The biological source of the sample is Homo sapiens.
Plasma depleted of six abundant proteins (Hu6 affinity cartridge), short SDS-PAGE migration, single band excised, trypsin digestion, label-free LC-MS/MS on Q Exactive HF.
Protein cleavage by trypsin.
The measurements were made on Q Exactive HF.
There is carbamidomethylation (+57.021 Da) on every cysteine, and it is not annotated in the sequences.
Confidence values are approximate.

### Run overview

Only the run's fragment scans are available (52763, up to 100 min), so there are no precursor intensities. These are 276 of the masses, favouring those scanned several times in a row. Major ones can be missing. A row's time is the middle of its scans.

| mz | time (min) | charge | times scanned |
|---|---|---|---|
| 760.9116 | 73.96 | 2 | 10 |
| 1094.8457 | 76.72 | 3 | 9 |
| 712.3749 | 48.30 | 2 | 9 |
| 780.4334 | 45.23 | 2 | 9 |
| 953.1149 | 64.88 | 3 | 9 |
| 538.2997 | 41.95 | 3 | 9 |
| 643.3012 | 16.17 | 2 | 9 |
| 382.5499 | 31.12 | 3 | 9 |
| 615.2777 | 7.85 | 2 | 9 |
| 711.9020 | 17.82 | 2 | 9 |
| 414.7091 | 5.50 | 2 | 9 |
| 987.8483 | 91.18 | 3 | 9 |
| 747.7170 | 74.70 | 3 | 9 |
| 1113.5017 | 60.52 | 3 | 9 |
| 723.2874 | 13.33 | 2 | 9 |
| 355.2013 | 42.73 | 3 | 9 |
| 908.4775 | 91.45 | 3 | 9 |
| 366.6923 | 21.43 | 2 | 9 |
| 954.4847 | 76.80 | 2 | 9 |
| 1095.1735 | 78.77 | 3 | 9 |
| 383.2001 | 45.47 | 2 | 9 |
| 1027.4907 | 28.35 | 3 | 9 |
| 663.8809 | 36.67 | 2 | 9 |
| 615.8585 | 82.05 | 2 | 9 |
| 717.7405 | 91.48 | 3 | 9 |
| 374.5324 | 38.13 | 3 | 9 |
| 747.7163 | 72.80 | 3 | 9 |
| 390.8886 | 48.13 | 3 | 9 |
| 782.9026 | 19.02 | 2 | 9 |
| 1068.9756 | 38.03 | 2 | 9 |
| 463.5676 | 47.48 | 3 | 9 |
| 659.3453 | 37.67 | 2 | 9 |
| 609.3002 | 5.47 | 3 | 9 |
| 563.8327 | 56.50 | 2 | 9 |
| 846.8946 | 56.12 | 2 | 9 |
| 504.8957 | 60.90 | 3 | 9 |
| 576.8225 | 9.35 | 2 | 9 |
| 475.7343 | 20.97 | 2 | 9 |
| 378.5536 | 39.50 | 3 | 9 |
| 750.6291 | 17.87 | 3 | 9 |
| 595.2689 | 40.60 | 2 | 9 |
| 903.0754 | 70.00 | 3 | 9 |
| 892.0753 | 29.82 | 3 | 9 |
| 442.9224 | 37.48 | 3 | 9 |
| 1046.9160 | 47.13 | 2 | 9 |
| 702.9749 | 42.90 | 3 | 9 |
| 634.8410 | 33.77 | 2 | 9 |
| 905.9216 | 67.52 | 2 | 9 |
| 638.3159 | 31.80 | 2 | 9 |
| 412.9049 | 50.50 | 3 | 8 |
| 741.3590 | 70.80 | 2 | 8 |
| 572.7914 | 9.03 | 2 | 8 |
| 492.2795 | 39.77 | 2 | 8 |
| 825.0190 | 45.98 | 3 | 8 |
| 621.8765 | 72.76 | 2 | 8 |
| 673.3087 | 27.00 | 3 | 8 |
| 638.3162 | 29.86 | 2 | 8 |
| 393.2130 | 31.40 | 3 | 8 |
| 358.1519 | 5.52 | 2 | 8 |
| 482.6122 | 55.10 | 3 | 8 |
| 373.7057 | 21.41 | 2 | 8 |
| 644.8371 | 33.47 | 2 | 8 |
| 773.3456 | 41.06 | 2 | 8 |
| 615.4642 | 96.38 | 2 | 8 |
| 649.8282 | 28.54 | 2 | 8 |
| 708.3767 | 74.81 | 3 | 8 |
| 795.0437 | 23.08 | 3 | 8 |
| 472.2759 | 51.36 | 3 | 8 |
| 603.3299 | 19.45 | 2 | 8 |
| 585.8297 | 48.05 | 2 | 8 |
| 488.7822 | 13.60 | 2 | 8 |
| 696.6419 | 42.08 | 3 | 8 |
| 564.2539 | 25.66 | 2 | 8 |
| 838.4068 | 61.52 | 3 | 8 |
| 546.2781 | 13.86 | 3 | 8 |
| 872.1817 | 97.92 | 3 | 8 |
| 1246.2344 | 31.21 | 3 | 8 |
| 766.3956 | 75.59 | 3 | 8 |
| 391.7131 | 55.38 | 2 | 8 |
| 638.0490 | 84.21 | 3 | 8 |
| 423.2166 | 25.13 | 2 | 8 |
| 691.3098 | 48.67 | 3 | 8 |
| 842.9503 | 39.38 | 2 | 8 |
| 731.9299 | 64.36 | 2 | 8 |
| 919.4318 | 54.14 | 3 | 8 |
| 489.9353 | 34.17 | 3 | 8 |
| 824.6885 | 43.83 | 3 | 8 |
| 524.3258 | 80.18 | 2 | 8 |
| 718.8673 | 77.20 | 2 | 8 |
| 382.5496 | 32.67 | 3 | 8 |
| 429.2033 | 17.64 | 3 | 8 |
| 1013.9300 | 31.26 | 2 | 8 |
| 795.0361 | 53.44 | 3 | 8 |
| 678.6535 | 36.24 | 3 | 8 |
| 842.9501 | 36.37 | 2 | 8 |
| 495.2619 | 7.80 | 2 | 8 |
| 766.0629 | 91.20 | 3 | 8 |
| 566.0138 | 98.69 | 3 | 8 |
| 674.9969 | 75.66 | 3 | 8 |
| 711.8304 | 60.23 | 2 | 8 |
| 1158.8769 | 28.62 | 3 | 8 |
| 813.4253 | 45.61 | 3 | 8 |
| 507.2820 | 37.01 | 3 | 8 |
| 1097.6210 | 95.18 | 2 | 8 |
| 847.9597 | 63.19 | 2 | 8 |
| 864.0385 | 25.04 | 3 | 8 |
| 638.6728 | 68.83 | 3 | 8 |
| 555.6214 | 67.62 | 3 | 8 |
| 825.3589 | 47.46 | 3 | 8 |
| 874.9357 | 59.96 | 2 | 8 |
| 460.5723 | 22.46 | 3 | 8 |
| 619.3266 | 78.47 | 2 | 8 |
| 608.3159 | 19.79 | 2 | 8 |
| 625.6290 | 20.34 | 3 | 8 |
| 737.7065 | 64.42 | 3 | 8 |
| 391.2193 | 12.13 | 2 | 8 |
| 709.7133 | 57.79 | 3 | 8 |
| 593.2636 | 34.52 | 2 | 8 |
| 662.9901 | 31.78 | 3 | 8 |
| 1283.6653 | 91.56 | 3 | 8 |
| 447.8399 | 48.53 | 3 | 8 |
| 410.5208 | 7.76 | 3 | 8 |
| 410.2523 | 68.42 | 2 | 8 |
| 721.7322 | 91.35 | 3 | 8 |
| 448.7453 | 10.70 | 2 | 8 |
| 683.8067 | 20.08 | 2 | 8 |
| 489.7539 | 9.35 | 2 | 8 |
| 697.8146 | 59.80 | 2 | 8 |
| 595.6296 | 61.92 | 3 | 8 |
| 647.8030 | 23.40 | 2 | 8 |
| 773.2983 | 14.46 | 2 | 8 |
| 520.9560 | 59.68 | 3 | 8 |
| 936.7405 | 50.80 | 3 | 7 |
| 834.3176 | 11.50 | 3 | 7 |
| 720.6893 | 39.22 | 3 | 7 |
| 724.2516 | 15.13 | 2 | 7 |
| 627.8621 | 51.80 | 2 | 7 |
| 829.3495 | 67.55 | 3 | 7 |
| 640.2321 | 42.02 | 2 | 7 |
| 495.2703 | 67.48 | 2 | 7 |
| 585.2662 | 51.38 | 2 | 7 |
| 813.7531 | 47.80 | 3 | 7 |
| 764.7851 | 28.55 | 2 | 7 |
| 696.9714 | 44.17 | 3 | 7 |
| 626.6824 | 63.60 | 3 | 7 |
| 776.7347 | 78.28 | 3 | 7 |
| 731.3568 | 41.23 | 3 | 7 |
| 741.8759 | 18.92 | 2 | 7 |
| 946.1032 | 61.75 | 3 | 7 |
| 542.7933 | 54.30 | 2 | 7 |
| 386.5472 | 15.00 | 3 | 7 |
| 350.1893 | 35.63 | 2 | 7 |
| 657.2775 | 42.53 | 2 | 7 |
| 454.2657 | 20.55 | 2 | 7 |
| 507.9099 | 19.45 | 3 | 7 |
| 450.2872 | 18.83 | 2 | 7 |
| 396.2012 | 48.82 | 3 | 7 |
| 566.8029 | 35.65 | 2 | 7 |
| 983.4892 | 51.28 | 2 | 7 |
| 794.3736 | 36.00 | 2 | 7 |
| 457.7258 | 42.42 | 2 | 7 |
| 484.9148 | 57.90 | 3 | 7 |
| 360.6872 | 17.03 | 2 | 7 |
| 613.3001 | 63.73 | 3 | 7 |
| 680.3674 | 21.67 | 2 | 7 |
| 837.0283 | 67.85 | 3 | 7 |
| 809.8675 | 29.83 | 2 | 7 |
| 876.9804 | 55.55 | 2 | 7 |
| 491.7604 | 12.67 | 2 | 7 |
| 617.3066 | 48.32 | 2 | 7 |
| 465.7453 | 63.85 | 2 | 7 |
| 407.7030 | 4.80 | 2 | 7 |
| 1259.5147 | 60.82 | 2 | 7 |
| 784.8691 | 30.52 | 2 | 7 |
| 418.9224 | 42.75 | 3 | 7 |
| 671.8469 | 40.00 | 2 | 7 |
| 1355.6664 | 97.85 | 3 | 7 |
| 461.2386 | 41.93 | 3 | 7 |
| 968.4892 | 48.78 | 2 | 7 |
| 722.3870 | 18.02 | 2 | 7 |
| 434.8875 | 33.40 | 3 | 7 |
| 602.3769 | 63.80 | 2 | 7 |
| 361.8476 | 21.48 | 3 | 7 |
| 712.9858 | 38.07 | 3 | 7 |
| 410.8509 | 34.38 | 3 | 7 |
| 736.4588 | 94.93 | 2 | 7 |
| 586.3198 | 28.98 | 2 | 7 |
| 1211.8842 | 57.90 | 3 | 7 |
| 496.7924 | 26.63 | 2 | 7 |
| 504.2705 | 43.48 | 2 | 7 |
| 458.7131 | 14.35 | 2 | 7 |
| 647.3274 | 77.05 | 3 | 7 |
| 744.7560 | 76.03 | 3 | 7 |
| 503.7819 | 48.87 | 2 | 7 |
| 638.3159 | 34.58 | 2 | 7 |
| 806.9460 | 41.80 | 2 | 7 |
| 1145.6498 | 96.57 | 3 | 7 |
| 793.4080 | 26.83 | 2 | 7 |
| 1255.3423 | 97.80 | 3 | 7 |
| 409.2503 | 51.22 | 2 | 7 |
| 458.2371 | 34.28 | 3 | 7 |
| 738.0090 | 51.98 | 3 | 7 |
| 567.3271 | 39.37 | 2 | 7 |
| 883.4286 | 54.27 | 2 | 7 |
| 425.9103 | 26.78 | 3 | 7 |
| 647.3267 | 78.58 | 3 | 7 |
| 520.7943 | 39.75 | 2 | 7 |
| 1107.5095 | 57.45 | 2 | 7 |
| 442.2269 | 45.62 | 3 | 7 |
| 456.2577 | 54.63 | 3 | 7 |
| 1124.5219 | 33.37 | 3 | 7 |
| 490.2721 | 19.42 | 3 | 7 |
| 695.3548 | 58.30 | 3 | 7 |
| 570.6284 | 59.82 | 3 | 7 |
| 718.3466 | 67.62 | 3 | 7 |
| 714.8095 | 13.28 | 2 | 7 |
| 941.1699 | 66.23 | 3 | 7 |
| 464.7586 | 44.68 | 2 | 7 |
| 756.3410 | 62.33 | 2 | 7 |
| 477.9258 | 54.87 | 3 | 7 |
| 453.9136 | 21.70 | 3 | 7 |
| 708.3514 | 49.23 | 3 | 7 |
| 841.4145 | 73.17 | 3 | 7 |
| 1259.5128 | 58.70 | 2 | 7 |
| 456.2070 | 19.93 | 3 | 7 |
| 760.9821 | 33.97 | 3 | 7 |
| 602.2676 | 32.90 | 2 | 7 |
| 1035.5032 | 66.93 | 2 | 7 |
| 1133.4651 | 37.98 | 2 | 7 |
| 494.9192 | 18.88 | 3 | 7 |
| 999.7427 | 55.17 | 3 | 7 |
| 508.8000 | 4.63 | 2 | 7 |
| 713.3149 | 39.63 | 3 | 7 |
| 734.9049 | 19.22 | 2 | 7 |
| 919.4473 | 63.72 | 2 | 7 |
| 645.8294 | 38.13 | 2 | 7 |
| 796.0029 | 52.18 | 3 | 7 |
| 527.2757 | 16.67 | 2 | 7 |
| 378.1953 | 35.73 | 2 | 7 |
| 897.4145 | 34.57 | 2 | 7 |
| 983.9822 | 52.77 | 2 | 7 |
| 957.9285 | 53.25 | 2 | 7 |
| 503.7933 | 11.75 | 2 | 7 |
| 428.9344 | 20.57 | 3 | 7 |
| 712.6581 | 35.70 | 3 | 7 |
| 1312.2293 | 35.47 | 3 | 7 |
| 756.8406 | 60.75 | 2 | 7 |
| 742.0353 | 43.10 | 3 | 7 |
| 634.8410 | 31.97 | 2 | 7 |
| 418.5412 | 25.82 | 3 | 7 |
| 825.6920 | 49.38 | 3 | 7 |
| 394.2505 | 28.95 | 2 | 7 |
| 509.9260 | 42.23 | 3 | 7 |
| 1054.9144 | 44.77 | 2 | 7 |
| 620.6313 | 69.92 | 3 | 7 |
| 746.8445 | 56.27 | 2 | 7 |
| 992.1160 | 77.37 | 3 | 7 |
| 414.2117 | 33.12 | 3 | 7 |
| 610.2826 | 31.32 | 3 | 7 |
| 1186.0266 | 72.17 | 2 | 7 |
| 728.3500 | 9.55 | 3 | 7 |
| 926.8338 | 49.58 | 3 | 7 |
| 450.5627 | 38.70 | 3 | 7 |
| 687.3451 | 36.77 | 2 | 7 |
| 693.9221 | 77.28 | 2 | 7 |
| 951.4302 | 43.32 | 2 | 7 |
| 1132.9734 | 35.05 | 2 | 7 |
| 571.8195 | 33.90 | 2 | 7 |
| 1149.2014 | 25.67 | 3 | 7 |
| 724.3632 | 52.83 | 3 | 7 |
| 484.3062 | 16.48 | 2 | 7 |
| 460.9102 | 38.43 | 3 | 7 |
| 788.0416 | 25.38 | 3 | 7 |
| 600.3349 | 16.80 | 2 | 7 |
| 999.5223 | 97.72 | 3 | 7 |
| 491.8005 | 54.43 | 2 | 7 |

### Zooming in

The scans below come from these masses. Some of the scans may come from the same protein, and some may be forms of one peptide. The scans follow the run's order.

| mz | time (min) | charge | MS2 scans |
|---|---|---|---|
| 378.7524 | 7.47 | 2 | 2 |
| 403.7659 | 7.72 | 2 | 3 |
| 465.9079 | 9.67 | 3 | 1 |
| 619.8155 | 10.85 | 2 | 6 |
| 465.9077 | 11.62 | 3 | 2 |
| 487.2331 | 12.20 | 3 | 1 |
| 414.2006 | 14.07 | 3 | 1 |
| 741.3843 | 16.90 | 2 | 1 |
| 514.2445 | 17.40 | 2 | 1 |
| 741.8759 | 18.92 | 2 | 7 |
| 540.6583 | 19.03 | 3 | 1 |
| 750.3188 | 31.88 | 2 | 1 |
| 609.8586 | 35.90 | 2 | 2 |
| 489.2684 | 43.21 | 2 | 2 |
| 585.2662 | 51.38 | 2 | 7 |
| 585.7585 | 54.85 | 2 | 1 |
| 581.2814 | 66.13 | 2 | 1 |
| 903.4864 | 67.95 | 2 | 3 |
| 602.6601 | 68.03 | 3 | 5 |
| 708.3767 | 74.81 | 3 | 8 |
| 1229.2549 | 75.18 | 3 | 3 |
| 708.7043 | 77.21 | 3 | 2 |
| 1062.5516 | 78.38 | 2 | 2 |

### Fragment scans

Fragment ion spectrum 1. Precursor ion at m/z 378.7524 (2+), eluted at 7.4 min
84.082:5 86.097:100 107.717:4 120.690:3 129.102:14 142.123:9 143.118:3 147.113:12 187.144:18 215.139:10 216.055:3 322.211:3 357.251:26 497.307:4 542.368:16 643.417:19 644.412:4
Candidate sequences:
1. ITGKPIK (99%)
Protein: Pigment epithelium-derived factor (SERPINF1, P36955)
Peak annotations: y1 = 147.113, y3 = 357.251, y5 = 542.368, y6 = 643.417, y6^2 = 322.211, b2 = 215.139, b5 = 497.307, y1-H2O = 129.102, a2 = 187.144, immonium K-NH3 = 84.082, immonium L/I = 86.097

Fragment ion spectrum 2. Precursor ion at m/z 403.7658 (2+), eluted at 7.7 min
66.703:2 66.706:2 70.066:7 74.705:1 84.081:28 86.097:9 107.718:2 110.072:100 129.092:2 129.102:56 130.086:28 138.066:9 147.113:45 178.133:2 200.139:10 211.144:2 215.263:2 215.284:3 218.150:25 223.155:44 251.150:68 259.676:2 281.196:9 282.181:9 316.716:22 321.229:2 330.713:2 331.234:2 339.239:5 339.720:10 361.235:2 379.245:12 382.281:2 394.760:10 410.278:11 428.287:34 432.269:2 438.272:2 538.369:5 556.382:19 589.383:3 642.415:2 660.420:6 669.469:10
Candidate sequences:
1. HLKPLAK (99%)
Protein: Thyroxine-binding globulin (SERPINA7, P05543)
Peak annotations: y1 = 147.113, y2 = 218.150, y3 = 331.234, y4 = 428.287, y5 = 556.382, y6 = 669.469, b2 = 251.150, b3 = 379.245, b5 = 589.383, b6 = 660.420, b6^2 = 330.713, y1-H2O = 129.102, y1-NH3 = 130.086, y2-H2O = 200.139, y4-H2O = 410.278, b3-H2O = 361.235, a2 = 223.155, precursor-H2O^2 = 394.760, int PL = 211.144, int PLA = 282.181, int LKP = 339.239, immonium P = 70.066, immonium K-NH3 = 84.081, immonium L/I = 86.097, immonium H = 110.072

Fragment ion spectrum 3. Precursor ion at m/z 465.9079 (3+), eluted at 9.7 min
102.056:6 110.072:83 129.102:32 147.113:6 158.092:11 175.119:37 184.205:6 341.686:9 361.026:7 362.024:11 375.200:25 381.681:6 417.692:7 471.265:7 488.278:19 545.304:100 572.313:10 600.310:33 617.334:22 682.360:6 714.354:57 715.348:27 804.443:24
Candidate sequences:
1. RLSNENHGIAQ(deam)R (98%)
Protein: Inter-alpha-trypsin inhibitor heavy chain H2 (ITIH2, P19823)
Peak annotations: y1 = 175.119, y3 = 375.200, y4 = 488.278, y5 = 545.304, y6 = 682.360, y6^2 = 341.686, b4 = 471.265, b5 = 600.310, b6 = 714.354, y1-NH3 = 158.092, b7-NH3^2 = 417.692, a5 = 572.313, immonium E = 102.056, immonium H = 110.072

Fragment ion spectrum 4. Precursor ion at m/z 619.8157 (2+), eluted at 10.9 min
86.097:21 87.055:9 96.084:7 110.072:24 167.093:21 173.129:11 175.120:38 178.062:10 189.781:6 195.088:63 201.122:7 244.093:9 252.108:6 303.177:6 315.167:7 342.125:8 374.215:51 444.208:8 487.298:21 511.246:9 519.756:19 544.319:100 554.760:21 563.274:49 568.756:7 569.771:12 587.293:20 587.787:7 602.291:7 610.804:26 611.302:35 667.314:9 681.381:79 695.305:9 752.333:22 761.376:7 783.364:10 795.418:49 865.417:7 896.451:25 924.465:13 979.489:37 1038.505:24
Candidate sequences:
1. LSNENHGIAQR (99%)
Protein: Inter-alpha-trypsin inhibitor heavy chain H2 (ITIH2, P19823)
Peak annotations: y1 = 175.120, y2 = 303.177, y3 = 374.215, y4 = 487.298, y5 = 544.319, y6 = 681.381, y7 = 795.418, y8 = 924.465, y9 = 1038.505, y9^2 = 519.756, y10^2 = 563.274, b2 = 201.122, b3 = 315.167, b4 = 444.208, b6 = 695.305, b7 = 752.333, b8 = 865.417, y9-NH3^2 = 511.246, y10-NH3^2 = 554.760, a2 = 173.129, a6 = 667.314, precursor-H2O^2 = 610.804, precursor-NH3^2 = 611.302, int HG-CO = 167.093, int HG = 195.088, int NE = 244.093, int NH = 252.108, immonium L/I = 86.097, immonium N = 87.055, immonium H = 110.072

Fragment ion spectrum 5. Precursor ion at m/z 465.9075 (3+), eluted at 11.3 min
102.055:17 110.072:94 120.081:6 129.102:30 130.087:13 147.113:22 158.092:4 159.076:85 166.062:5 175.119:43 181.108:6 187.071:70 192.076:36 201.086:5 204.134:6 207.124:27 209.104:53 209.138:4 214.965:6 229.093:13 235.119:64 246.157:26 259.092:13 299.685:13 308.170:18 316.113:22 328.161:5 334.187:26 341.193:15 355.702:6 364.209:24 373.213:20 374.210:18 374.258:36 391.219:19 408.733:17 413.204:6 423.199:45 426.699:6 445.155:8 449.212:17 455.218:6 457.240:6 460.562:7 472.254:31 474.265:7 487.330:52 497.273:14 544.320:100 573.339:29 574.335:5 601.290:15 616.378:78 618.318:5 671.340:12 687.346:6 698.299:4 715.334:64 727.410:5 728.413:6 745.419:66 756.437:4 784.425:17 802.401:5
Relative to scan 4, the neutral mass is about 157.08 Da heavier. The peaks in common include scan 4's y1, y3 and y5. Shifted by that mass: scan 4's b3 to 472.254 (b4 here), b4 to 601.290 (b5 here).
Candidate sequences:
1. RLSN(deam)ENHGIAQR (90%)
Protein: Inter-alpha-trypsin inhibitor heavy chain H2 (ITIH2, P19823)
Peak annotations: y1 = 175.119, y3 = 374.210, y5 = 544.320, y6^2 = 341.193, b4 = 472.254, b5 = 601.290, b6 = 715.334, b7^2 = 426.699, b8^2 = 455.218, y1-NH3 = 158.092, b6-NH3 = 698.299, a6 = 687.346, int HGI = 308.170, immonium E = 102.055, immonium H = 110.072

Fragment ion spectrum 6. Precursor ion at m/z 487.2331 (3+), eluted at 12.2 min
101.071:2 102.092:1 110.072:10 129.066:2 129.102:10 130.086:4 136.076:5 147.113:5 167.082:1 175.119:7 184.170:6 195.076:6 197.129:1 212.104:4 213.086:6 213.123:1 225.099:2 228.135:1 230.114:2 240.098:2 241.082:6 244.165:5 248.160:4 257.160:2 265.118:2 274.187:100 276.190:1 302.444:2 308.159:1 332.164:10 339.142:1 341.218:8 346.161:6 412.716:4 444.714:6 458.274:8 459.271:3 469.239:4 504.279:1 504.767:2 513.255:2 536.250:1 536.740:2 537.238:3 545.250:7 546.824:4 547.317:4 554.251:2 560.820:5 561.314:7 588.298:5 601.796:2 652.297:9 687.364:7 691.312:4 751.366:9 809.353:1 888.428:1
Candidate sequences:
1. QEINSHVEM(ox)QTK (99%)
Protein: Thyroxine-binding globulin (SERPINA7, P05543)
Peak annotations: y1 = 147.113, y2 = 248.160, y5 = 652.297, y6 = 751.366, y7 = 888.428, y7^2 = 444.714, y9^2 = 545.250, y10^2 = 601.796, y1-H2O = 129.102, y1-NH3 = 130.086, y5-CH4SO = 588.298, y6-CH4SO = 687.364, y7-CH4SO^2 = 412.716, y9-CH4SO^2 = 513.255, y9-H2O^2 = 536.250, y9-NH3^2 = 536.740, b2-H2O = 240.098, b2-NH3 = 241.082, b5-H2O = 554.251, b6-H2O = 691.312, b6-H2O^2 = 346.161, a1 = 101.071, a2 = 230.114, int NSH = 339.142, immonium H = 110.072

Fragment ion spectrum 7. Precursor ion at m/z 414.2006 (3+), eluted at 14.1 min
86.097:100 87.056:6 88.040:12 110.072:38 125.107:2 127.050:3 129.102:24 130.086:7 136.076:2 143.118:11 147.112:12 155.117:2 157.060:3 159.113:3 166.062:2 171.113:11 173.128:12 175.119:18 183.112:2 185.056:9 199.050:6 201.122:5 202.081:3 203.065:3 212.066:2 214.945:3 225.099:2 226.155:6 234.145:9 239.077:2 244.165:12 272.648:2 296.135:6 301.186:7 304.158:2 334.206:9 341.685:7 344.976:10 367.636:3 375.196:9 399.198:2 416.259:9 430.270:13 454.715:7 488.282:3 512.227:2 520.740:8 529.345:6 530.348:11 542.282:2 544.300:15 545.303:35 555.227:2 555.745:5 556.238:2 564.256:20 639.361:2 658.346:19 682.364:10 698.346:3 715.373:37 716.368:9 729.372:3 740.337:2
Relative to scan 4, the neutral mass is about 1.96 Da heavier. Shared peaks include that scan's b2 and y1. Shifted by that mass, divided by the ion's charge: scan 4's y9^2 to 520.740, y10^2 to 564.256.
Candidate sequences:
1. LSNEN(deam)HGIAQ(deam)R (90%)
2. LSN(deam)ENHGIAQ(deam)R (10%)
Protein: Inter-alpha-trypsin inhibitor heavy chain H2 (ITIH2, P19823)
Peak annotations for the first candidate: y1 = 175.119, y2 = 304.158, y3 = 375.196, y4 = 488.282, y5 = 545.303, y6 = 682.364, y6^2 = 341.685, y7^2 = 399.198, y9^2 = 520.740, y10^2 = 564.256, b2 = 201.122, y8-H2O^2 = 454.715, y9-NH3^2 = 512.227, y10-NH3^2 = 555.745, b2-H2O = 183.112, a2 = 173.128, int GI-CO = 143.118, int GI = 171.113, int SN = 202.081, immonium L/I = 86.097, immonium N = 87.056, immonium H = 110.072

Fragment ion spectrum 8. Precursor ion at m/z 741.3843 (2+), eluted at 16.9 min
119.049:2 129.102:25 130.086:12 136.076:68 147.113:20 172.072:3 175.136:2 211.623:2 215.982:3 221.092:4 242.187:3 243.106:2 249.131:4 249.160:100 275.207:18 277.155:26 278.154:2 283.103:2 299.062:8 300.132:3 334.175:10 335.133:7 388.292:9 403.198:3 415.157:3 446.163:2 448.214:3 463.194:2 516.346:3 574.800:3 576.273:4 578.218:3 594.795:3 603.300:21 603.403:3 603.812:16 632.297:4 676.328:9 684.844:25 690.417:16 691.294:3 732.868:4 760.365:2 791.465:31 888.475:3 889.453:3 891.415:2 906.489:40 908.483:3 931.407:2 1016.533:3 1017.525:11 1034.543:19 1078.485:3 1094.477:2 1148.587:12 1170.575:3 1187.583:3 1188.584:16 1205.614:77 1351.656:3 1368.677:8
Candidate sequences:
1. IYGNQDTSSQLKK (99%)
Protein: Inter-alpha-trypsin inhibitor heavy chain H2 (ITIH2, P19823)
Peak annotations: y1 = 147.113, y2 = 275.207, y3 = 388.292, y4 = 516.346, y6 = 690.417, y7 = 791.465, y8 = 906.489, y9 = 1034.543, y10 = 1148.587, y10^2 = 574.800, y11 = 1205.614, y11^2 = 603.300, y12 = 1368.677, y12^2 = 684.844, b2 = 277.155, b3 = 334.175, b4 = 448.214, b5 = 576.273, b6 = 691.294, b10 = 1094.477, y1-H2O = 129.102, y1-NH3 = 130.086, y8-H2O = 888.475, y8-NH3 = 889.453, y9-H2O = 1016.533, y9-NH3 = 1017.525, y11-H2O = 1187.583, y11-NH3 = 1188.584, y11-NH3^2 = 594.795, y12-NH3 = 1351.656, y12-NH3^2 = 676.328, a2 = 249.160, precursor-NH3^2 = 732.868, int GN = 172.072, int YG = 221.092, int LK = 242.187, int GNQ = 300.132, int YGN = 335.133, int GNQD = 415.157, int YGNQ = 463.194, immonium Y = 136.076

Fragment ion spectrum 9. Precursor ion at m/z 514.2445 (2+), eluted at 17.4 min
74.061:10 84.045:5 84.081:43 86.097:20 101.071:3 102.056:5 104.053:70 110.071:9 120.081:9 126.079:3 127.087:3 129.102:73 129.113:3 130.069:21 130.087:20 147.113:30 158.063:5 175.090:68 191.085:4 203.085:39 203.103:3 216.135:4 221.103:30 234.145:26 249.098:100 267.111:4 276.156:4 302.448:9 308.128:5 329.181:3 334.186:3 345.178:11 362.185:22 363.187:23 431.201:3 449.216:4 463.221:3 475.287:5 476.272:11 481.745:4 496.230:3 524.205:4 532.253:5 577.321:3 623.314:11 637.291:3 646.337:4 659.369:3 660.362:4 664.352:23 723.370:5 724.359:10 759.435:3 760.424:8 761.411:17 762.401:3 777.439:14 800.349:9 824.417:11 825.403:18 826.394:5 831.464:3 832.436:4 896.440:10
Candidate sequences:
1. MATTM(ox)IQ(deam)SK (99%)
Protein: Inter-alpha-trypsin inhibitor heavy chain H2 (ITIH2, P19823)
Peak annotations: y1 = 147.113, y2 = 234.145, y3 = 363.187, y4 = 476.272, y6 = 724.359, y7 = 825.403, y8 = 896.440, b2 = 203.085, y1-H2O = 129.102, y1-NH3 = 130.087, y2-H2O = 216.135, y3-H2O = 345.178, y8-CH4SO = 832.436, a2 = 175.090, int TT = 203.103, int TTM(ox)I = 463.221, immonium T = 74.061, immonium K-NH3 = 84.081, immonium L/I = 86.097, immonium M = 104.053

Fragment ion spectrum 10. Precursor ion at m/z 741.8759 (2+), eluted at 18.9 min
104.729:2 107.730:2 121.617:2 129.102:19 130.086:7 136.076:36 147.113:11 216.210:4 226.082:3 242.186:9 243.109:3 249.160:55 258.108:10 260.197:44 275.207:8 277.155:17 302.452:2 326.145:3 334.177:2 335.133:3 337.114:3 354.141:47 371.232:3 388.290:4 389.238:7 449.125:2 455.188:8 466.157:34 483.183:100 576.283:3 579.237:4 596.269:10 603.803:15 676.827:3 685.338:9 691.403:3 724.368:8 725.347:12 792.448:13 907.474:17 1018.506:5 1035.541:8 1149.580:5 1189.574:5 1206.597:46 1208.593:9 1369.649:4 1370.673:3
Against scan 8, the neutral mass is about 0.98 Da heavier. The peaks in common include that scan's b2, b3, b5, y1, y2 and y3. Shifted by that mass: that scan's y6 to 691.403, y7 to 792.448, y8 to 907.474, y9 to 1035.541, y10 to 1149.580.
Candidate sequences:
1. IYGNQDTSSQ(deam)LKK (95%)
Protein: Inter-alpha-trypsin inhibitor heavy chain H2 (ITIH2, P19823)
Peak annotations: y1 = 147.113, y2 = 275.207, y3 = 388.290, y6 = 691.403, y7 = 792.448, y8 = 907.474, y9 = 1035.541, y10 = 1149.580, y11 = 1206.597, y11^2 = 603.803, y12 = 1369.649, y12^2 = 685.338, b2 = 277.155, b3 = 334.177, b5 = 576.283, y1-H2O = 129.102, y1-NH3 = 130.086, y9-NH3 = 1018.506, y11-NH3 = 1189.574, y12-NH3^2 = 676.827, a2 = 249.160, int LK = 242.186, int NQ = 243.109, int YGN = 335.133, int Q(deam)LK = 371.232, immonium Y = 136.076

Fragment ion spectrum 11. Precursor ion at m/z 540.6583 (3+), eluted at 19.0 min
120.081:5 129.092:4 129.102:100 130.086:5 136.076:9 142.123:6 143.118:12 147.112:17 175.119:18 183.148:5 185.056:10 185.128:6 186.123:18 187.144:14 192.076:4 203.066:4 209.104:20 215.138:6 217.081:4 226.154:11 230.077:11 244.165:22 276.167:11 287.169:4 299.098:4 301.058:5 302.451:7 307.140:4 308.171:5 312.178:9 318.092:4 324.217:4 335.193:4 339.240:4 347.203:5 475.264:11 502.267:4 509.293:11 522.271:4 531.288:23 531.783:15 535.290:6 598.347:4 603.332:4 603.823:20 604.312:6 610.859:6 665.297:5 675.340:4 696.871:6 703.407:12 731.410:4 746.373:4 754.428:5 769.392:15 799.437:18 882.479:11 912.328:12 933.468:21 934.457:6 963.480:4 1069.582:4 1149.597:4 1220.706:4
Candidate sequences:
1. ITGKPIKLTQVEHR (90%)
Protein: Pigment epithelium-derived factor (SERPINF1, P36955)
Peak annotations: y1 = 175.119, y2 = 312.178, y6 = 769.392, y7 = 882.479, y10 = 1220.706, y10^2 = 610.859, y12^2 = 703.407, b2 = 215.138, y4-H2O = 522.271, a2 = 187.144, a3 = 244.165

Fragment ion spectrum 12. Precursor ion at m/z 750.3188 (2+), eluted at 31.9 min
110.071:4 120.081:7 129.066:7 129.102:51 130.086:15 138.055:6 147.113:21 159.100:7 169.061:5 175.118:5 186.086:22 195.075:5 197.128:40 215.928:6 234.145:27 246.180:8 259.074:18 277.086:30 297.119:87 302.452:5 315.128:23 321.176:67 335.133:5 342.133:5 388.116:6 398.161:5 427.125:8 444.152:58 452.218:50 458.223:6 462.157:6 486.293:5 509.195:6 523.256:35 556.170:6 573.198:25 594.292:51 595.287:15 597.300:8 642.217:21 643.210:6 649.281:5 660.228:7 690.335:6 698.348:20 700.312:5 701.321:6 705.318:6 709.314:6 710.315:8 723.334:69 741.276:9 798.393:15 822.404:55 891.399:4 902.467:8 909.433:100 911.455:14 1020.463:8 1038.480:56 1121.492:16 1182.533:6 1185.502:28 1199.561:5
Candidate sequences:
1. EGQM(ox)ESVEAAMSSK (99%)
Protein: Thyroxine-binding globulin (SERPINA7, P05543)
Peak annotations: y1 = 147.113, y2 = 234.145, y3 = 321.176, y4 = 452.218, y5 = 523.256, y6 = 594.292, y7 = 723.334, y8 = 822.404, y9 = 909.433, y10 = 1038.480, y11 = 1185.502, b3 = 315.128, b4 = 462.157, y1-H2O = 129.102, y1-NH3 = 130.086, y7-H2O = 705.318, y10-H2O = 1020.463, b2-H2O = 169.061, b3-H2O = 297.119, b4-H2O = 444.152, b5-H2O = 573.198, b6-H2O = 660.228, int GQ = 186.086, int M(ox)E-H2O = 259.074, int M(ox)E = 277.086

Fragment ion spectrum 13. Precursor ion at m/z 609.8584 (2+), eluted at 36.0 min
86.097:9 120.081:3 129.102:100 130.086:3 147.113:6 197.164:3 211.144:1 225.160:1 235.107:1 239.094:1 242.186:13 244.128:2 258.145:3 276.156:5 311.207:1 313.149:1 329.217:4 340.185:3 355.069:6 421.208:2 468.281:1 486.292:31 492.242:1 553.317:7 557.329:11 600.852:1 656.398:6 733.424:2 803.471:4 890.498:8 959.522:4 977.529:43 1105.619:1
Candidate sequences:
1. IKSSFVAPLEK (99%)
Protein: Pigment epithelium-derived factor (SERPINF1, P36955)
Peak annotations: y1 = 147.113, y2 = 276.156, y4 = 486.292, y5 = 557.329, y6 = 656.398, y7 = 803.471, y8 = 890.498, y9 = 977.529, y10 = 1105.619, y10^2 = 553.317, b2 = 242.186, b3 = 329.217, b7 = 733.424, y1-H2O = 129.102, y1-NH3 = 130.086, y2-H2O = 258.145, y4-H2O = 468.281, y9-H2O = 959.522, b2-NH3 = 225.160, b3-H2O = 311.207, precursor-H2O^2 = 600.852, int PL = 211.144, int SF = 235.107, int PLE = 340.185, int SSFV = 421.208, immonium L/I = 86.097, immonium F = 120.081

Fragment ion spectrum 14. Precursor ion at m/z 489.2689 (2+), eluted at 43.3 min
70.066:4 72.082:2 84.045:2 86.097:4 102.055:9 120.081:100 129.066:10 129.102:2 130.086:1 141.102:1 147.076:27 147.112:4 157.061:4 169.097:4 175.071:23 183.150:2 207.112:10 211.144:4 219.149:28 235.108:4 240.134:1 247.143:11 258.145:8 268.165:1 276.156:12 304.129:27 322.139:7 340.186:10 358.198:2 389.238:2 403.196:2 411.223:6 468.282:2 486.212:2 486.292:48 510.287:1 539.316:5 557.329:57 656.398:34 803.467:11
Relative to scan 13, this peptide measures about 241.18 Da lighter. Recurring here: that scan's y1, y2, y4, y5, y6 and y7.
Candidate sequences:
1. SSFVAPLEK (99%)
Protein: Pigment epithelium-derived factor (SERPINF1, P36955)
Peak annotations: y1 = 147.112, y2 = 276.156, y3 = 389.238, y4 = 486.292, y5 = 557.329, y6 = 656.398, y7 = 803.467, b2 = 175.071, b3 = 322.139, y1-H2O = 129.102, y1-NH3 = 130.086, y2-H2O = 258.145, y4-H2O = 468.282, y5-H2O = 539.316, b2-H2O = 157.061, b3-H2O = 304.129, b4-H2O = 403.196, a2 = 147.076, int AP-CO = 141.102, int AP = 169.097, int PL-CO = 183.150, int SF-CO = 207.112, int PL = 211.144, int FV-CO = 219.149, int SF = 235.108, int FV = 247.143, int VAP = 268.165, int PLE = 340.186, int APLE = 411.223, immonium P = 70.066, immonium V = 72.082, immonium E-H2O = 84.045, immonium L/I = 86.097, immonium E = 102.055, immonium F = 120.081

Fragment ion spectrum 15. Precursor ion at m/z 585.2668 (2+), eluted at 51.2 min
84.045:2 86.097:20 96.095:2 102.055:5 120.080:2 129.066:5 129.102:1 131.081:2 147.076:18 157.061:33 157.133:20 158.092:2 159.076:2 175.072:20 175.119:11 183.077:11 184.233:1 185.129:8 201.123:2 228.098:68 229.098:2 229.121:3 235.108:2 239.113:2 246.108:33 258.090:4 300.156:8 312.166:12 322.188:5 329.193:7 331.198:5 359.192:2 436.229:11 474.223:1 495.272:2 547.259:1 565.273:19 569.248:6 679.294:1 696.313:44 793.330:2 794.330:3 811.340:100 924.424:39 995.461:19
Candidate sequences:
1. SSALDMENFR (99%)
Protein: Inter-alpha-trypsin inhibitor heavy chain H2 (ITIH2, P19823)
Peak annotations: y1 = 175.119, y2 = 322.188, y3 = 436.229, y4 = 565.273, y5 = 696.313, y6 = 811.340, y7 = 924.424, y8 = 995.461, b2 = 175.072, b3 = 246.108, b4 = 359.192, b5 = 474.223, y1-NH3 = 158.092, y4-H2O = 547.259, y6-H2O = 793.330, b2-H2O = 157.061, b3-H2O = 228.098, a2 = 147.076, a4 = 331.198, int SA-CO = 131.081, int AL-CO = 157.133, int SA = 159.076, int AL = 185.129, int ALD = 300.156, immonium E-H2O = 84.045, immonium L/I = 86.097, immonium E = 102.055, immonium F = 120.080

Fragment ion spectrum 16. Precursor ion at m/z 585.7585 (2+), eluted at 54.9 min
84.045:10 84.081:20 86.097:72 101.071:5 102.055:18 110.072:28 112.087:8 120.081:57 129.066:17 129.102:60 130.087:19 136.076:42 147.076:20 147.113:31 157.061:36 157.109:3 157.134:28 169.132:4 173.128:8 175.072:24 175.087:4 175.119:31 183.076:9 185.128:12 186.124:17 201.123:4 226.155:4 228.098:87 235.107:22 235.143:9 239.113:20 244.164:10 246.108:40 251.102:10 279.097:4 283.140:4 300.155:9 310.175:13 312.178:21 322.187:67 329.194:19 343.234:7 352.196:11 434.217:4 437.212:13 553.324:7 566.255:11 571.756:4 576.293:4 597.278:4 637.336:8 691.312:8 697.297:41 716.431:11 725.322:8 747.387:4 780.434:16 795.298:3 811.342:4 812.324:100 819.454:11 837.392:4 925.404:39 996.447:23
Relative to scan 15, the neutral mass is about 0.98 Da heavier. Shared peaks include that scan's b2, b3, y1 and y2. Shifted by that mass: that scan's y3 to 437.212, y4 to 566.255, y5 to 697.297, y6 to 812.324, y7 to 925.404.
Candidate sequences:
1. SSALDMEN(deam)FR (99%)
Protein: Inter-alpha-trypsin inhibitor heavy chain H2 (ITIH2, P19823)
Peak annotations: y1 = 175.119, y2 = 322.187, y3 = 437.212, y4 = 566.255, y5 = 697.297, y6 = 812.324, y7 = 925.404, y8 = 996.447, b2 = 175.072, b3 = 246.108, y1-H2O = 157.109, y6-NH3 = 795.298, b2-H2O = 157.061, b3-H2O = 228.098, a2 = 147.076, int AL-CO = 157.134, int AL = 185.128, int ALD = 300.155, immonium E-H2O = 84.045, immonium L/I = 86.097, immonium E = 102.055, immonium R-NH3 = 112.087, immonium F = 120.081

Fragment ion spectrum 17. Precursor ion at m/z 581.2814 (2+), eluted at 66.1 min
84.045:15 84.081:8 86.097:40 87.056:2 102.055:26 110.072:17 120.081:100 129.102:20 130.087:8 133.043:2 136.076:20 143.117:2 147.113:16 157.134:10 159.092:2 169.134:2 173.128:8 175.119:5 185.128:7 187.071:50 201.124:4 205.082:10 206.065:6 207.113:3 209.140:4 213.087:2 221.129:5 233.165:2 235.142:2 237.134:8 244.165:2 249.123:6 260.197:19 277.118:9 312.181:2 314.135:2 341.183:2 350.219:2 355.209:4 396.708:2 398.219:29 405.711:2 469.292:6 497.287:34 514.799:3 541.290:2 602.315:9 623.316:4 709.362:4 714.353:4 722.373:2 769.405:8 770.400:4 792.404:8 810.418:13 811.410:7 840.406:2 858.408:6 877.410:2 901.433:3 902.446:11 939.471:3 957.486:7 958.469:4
Candidate sequences:
1. FLHVPDTFEG (98%)
Protein: Inter-alpha-trypsin inhibitor heavy chain H2 (ITIH2, P19823)
Peak annotations: y2 = 205.082, b3 = 398.219, b4 = 497.287, b6 = 709.362, b7 = 810.418, b7^2 = 405.711, b8 = 957.486, y2-H2O = 187.071, b7-H2O = 792.404, b7-H2O^2 = 396.708, b8-H2O = 939.471, a2 = 233.165, a4 = 469.292, int HV-CO = 209.140, int PD = 213.087, int TF-CO = 221.129, int HV = 237.134, int TF = 249.123, int FE = 277.118, int PDT = 314.135, int LHV = 350.219, immonium E-H2O = 84.045, immonium L/I = 86.097, immonium E = 102.055, immonium H = 110.072, immonium F = 120.081

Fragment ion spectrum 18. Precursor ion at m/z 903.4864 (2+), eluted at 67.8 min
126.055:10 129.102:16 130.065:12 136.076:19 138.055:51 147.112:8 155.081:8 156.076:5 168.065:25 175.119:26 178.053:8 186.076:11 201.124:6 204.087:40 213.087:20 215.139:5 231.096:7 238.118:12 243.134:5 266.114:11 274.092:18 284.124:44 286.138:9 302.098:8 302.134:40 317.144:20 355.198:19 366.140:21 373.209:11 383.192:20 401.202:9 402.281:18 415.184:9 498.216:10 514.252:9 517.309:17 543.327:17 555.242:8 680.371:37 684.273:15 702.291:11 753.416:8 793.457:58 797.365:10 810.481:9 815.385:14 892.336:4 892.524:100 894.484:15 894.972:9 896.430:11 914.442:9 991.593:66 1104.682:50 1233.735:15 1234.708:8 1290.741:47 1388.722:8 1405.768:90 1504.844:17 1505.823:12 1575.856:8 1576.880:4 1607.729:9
Candidate sequences:
1. ETAVDGELVVLYDVKR (99%)
Protein: Inter-alpha-trypsin inhibitor heavy chain H2 (ITIH2, P19823)
Peak annotations: y1 = 175.119, y3 = 402.281, y4 = 517.309, y5 = 680.371, y6 = 793.457, y7 = 892.524, y8 = 991.593, y9 = 1104.682, y11 = 1290.741, y12 = 1405.768, y13 = 1504.844, y14 = 1575.856, b2 = 231.096, b3 = 302.134, b4 = 401.202, b7 = 702.291, b8 = 815.385, b9 = 914.442, y12-NH3 = 1388.722, b2-H2O = 213.087, b3-H2O = 284.124, b4-H2O = 383.192, b5-H2O = 498.216, b6-H2O = 555.242, b7-H2O = 684.273, b8-H2O = 797.365, b9-H2O = 896.430, a4 = 373.209, precursor-H2O^2 = 894.484, precursor-NH3^2 = 894.972, int EL-CO = 215.139, int EL = 243.134, int AVD = 286.138, int DGE = 302.098, int DGEL = 415.184, immonium Y = 136.076

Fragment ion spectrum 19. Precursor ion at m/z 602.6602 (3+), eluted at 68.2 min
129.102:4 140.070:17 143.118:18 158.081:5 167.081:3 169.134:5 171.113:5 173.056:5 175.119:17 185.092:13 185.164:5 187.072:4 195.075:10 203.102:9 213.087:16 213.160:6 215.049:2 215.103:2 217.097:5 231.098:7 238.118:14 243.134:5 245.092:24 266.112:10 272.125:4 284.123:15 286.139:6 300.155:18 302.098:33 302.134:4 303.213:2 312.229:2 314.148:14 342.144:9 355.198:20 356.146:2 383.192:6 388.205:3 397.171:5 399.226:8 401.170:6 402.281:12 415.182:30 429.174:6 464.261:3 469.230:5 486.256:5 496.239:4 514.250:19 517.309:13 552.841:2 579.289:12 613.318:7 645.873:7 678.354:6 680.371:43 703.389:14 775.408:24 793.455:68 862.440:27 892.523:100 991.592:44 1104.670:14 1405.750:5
The same neutral mass as scan 18, in a different charge state and at about the same time. The peaks in common include scan 18's y1, y3, y4, y5, y6, y7, y8 and y9.
Candidate sequences:
1. ETAVDGELVVLYDVKR (99%)
Protein: Inter-alpha-trypsin inhibitor heavy chain H2 (ITIH2, P19823)
Peak annotations: y1 = 175.119, y2 = 303.213, y3 = 402.281, y4 = 517.309, y5 = 680.371, y6 = 793.455, y7 = 892.523, y8 = 991.592, y9 = 1104.670, y9^2 = 552.841, y11^2 = 645.873, y12^2 = 703.389, b2 = 231.098, b3 = 302.134, b2-H2O = 213.087, b3-H2O = 284.123, b4-H2O = 383.192, a2 = 203.102, int AV-CO = 143.118, int AV = 171.113, int DG = 173.056, int LV-CO = 185.164, int GE = 187.072, int LV = 213.160, int VD = 215.103, int EL = 243.134, int VDG = 272.125, int AVD = 286.139, int GEL = 300.155, int DGE = 302.098, int LVV = 312.229, int GELV = 399.226, int DGEL = 415.182

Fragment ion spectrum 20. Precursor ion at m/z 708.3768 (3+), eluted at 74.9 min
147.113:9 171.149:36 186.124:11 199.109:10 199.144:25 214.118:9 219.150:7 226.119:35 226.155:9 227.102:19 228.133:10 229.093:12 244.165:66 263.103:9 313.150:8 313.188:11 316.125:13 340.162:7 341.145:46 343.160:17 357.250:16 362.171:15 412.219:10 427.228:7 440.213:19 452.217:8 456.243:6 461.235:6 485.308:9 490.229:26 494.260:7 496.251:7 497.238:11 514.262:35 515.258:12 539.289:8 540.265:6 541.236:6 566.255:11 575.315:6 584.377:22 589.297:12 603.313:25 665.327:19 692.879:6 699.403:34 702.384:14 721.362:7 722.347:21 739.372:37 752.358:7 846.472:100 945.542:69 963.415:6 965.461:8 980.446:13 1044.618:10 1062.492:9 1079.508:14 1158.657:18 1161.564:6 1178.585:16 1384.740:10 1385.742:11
Candidate sequences:
1. VVNNSPQPQ(deam)NVVFDVQIPK (90%)
Protein: Inter-alpha-trypsin inhibitor heavy chain H2 (ITIH2, P19823)
Peak annotations: y1 = 147.113, y2 = 244.165, y3 = 357.250, y4 = 485.308, y5 = 584.377, y6 = 699.403, y7 = 846.472, y8 = 945.542, y9 = 1044.618, y10 = 1158.657, y12 = 1384.740, y12^2 = 692.879, b2 = 199.144, b3 = 313.188, b4 = 427.228, b5 = 514.262, b7 = 739.372, b9 = 965.461, b10 = 1079.508, b11 = 1178.585, y2-H2O = 226.155, b5-H2O = 496.251, b5-NH3 = 497.238, b7-H2O = 721.362, b7-NH3 = 722.347, b10-NH3 = 1062.492, b11-NH3 = 1161.564, a2 = 171.149, int VN-CO = 186.124, int PQ(deam)-CO = 199.109, int VN = 214.118, int PQ = 226.119, int PQ(deam) = 227.102, int VQ = 228.133, int NN = 229.093, int FD = 263.103, int SPQ = 313.150, int NNS = 316.125, int PQ(deam)N = 341.145, int Q(deam)NV = 343.160, int VFD = 362.171, int PQ(deam)NV = 440.213, int PQPQ(deam) = 452.217, int DVQI = 456.243, int FDVQ = 490.229, int PQPQ(deam)N = 566.255, int PQPQ(deam)NV = 665.327, y12 M+1 = 1385.742

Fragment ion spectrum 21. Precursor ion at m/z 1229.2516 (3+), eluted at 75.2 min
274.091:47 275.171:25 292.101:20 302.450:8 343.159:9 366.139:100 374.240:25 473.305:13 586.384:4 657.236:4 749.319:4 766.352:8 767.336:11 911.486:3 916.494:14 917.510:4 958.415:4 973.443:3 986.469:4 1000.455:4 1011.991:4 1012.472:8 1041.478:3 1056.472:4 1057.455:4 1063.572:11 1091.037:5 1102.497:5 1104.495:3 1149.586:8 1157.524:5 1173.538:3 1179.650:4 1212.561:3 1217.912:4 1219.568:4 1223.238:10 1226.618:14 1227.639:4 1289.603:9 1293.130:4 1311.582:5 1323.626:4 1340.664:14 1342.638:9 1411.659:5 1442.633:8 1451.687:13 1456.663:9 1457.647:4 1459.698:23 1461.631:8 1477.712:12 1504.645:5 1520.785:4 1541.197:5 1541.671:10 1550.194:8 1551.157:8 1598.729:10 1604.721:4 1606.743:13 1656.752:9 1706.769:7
Candidate sequences:
1. N(deam)VQFNYPHTSVTDVTQNNFHNYFGGSEIVVAGK picked at isotope +1 (85%)
Protein: Inter-alpha-trypsin inhibitor heavy chain H2 (ITIH2, P19823)
Peak annotations: y3 = 275.171, y4 = 374.240, y5 = 473.305, y6 = 586.384, y10 = 916.494, y11 = 1063.572, y12 = 1226.618, y13 = 1340.664, y14 = 1477.712, y20^2 = 1091.037, y25^2 = 1342.638, y27^2 = 1459.698, b3 = 343.159, b6 = 767.336, b9 = 1102.497, b13 = 1504.645, b19^2 = 1104.495, b22^2 = 1311.582, b27^2 = 1550.194, b28^2 = 1606.743, y13-NH3 = 1323.626, b6-H2O = 749.319, b27-H2O^2 = 1541.197, b27-NH3^2 = 1541.671, precursor-NH3^3 = 1223.238

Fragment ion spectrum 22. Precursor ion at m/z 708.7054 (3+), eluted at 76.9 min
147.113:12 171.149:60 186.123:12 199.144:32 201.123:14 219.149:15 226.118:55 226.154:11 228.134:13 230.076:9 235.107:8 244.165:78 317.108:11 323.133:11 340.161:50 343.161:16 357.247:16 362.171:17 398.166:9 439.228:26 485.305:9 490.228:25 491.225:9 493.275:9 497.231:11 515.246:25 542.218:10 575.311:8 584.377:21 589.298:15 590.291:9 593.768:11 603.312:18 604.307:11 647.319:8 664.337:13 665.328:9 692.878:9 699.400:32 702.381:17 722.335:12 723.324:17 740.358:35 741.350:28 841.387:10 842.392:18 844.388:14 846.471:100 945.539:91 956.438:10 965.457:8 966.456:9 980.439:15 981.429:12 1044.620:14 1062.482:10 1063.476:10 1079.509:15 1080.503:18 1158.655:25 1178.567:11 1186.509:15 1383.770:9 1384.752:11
Candidate sequences:
1. VVNN(deam)SPQPQ(deam)NVVFDVQIPK (45%)
2. VVN(deam)NSPQPQ(deam)NVVFDVQIPK (40%)
Protein: Inter-alpha-trypsin inhibitor heavy chain H2 (ITIH2, P19823)
Peak annotations for the first candidate: y1 = 147.113, y2 = 244.165, y3 = 357.247, y4 = 485.305, y5 = 584.377, y6 = 699.400, y7 = 846.471, y8 = 945.539, y9 = 1044.620, y10 = 1158.655, y12 = 1384.752, y12^2 = 692.878, b2 = 199.144, b5 = 515.246, b7 = 740.358, b9 = 966.456, b10 = 1080.503, y2-H2O = 226.154, b5-H2O = 497.231, b7-NH3 = 723.324, b10-H2O = 1062.482, b10-NH3 = 1063.476, a2 = 171.149, int PQ = 226.118, int VQ = 228.134, int NN(deam) = 230.076, int NN(deam)S = 317.108, int Q(deam)NV = 343.161, int VFD = 362.171, int FDVQ = 490.228, int PQPQ(deam)NV = 665.328

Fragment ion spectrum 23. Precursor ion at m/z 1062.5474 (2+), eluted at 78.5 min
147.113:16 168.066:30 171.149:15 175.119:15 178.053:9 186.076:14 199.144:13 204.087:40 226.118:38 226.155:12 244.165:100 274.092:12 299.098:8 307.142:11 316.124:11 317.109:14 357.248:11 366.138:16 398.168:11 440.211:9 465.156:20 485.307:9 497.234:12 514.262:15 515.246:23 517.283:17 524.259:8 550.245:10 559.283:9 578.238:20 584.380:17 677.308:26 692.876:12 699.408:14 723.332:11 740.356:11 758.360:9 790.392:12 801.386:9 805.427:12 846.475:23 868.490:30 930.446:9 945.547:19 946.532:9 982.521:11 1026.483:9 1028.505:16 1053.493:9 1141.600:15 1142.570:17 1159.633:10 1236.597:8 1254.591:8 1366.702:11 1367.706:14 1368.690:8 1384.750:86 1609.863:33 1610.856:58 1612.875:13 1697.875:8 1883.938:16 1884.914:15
Candidate sequences:
1. VVN(deam)NSPQPQN(deam)VVFDVQIPK (45%)
2. VVNN(deam)SPQPQN(deam)VVFDVQIPK (35%)
3. VVNNSPQ(deam)PQN(deam)VVFDVQIPK (10%)
Protein: Inter-alpha-trypsin inhibitor heavy chain H2 (ITIH2, P19823)
Peak annotations for the first candidate: y1 = 147.113, y2 = 244.165, y3 = 357.248, y4 = 485.307, y5 = 584.380, y6 = 699.408, y7 = 846.475, y8 = 945.547, y10 = 1159.633, y12 = 1384.750, y12^2 = 692.876, y14 = 1609.863, y14^2 = 805.427, b2 = 199.144, b5 = 515.246, b7 = 740.356, y2-H2O = 226.155, y12-NH3 = 1367.706, b5-H2O = 497.234, b7-NH3 = 723.332, a2 = 171.149, int PQ = 226.118, int N(deam)NS-H2O = 299.098, int N(deam)NS = 317.109, int PQN(deam)V = 440.211, y14 M+1 = 1610.856

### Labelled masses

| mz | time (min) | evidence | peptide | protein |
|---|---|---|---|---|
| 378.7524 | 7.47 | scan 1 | ITGKPIK | SERPINF1 |
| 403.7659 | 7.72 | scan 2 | HLKPLAK | SERPINA7 |
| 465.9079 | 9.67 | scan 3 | RLSNENHGIAQ(deam)R | ITIH2 |
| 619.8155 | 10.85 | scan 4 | LSNENHGIAQR | ITIH2 |
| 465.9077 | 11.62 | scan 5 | RLSN(deam)ENHGIAQR | ITIH2 |
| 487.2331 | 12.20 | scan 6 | QEINSHVEM(ox)QTK | SERPINA7 |
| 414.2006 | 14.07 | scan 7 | LSNEN(deam)HGIAQ(deam)R (site uncertain) | ITIH2 |
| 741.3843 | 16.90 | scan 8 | IYGNQDTSSQLKK | ITIH2 |
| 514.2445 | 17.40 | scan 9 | MATTM(ox)IQ(deam)SK | ITIH2 |
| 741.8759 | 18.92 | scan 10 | IYGNQDTSSQ(deam)LKK | ITIH2 |
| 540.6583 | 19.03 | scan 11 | ITGKPIKLTQVEHR | SERPINF1 |
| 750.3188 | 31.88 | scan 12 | EGQM(ox)ESVEAAMSSK | SERPINA7 |
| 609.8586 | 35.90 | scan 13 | IKSSFVAPLEK | SERPINF1 |
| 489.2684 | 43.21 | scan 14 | SSFVAPLEK | SERPINF1 |
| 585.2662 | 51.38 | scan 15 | SSALDMENFR | ITIH2 |
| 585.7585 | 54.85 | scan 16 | SSALDMEN(deam)FR | ITIH2 |
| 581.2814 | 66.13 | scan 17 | FLHVPDTFEG | ITIH2 |
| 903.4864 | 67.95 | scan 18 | ETAVDGELVVLYDVKR | ITIH2 |
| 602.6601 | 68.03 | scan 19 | ETAVDGELVVLYDVKR | ITIH2 |
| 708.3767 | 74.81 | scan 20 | VVNNSPQPQ(deam)NVVFDVQIPK | ITIH2 |
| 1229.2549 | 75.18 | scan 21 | N(deam)VQFNYPHTSVTDVTQNNFHNYFGGSEIVVAGK picked at isotope +1 | ITIH2 |
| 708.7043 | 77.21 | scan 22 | VVNN(deam)SPQPQ(deam)NVVFDVQIPK (site uncertain) | ITIH2 |
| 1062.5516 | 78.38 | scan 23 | VVN(deam)NSPQPQN(deam)VVFDVQIPK (site uncertain) | ITIH2 |

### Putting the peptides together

- Scans 1, 11, 13 and 14: 4 peptides of Pigment epithelium-derived factor (SERPINF1, P36955). These scans cover residues 150-160 and 346-359 of its 418 residues.
- Scans 2, 6 and 12: 3 peptides of Thyroxine-binding globulin (SERPINA7, P05543). These scans cover residues 139-145, 171-182 and 274-287 of its 415 residues.
- Scans 3, 4, 5, 7, 8, 9, 10, 15, 16, 17, 18, 19, 20, 21, 22 and 23: 9 peptides of Inter-alpha-trypsin inhibitor heavy chain H2 (ITIH2, P19823). These scans cover residues 85-112, 157-166, 223-232, 266-281, 464-488 and 500-532 of its 946 residues.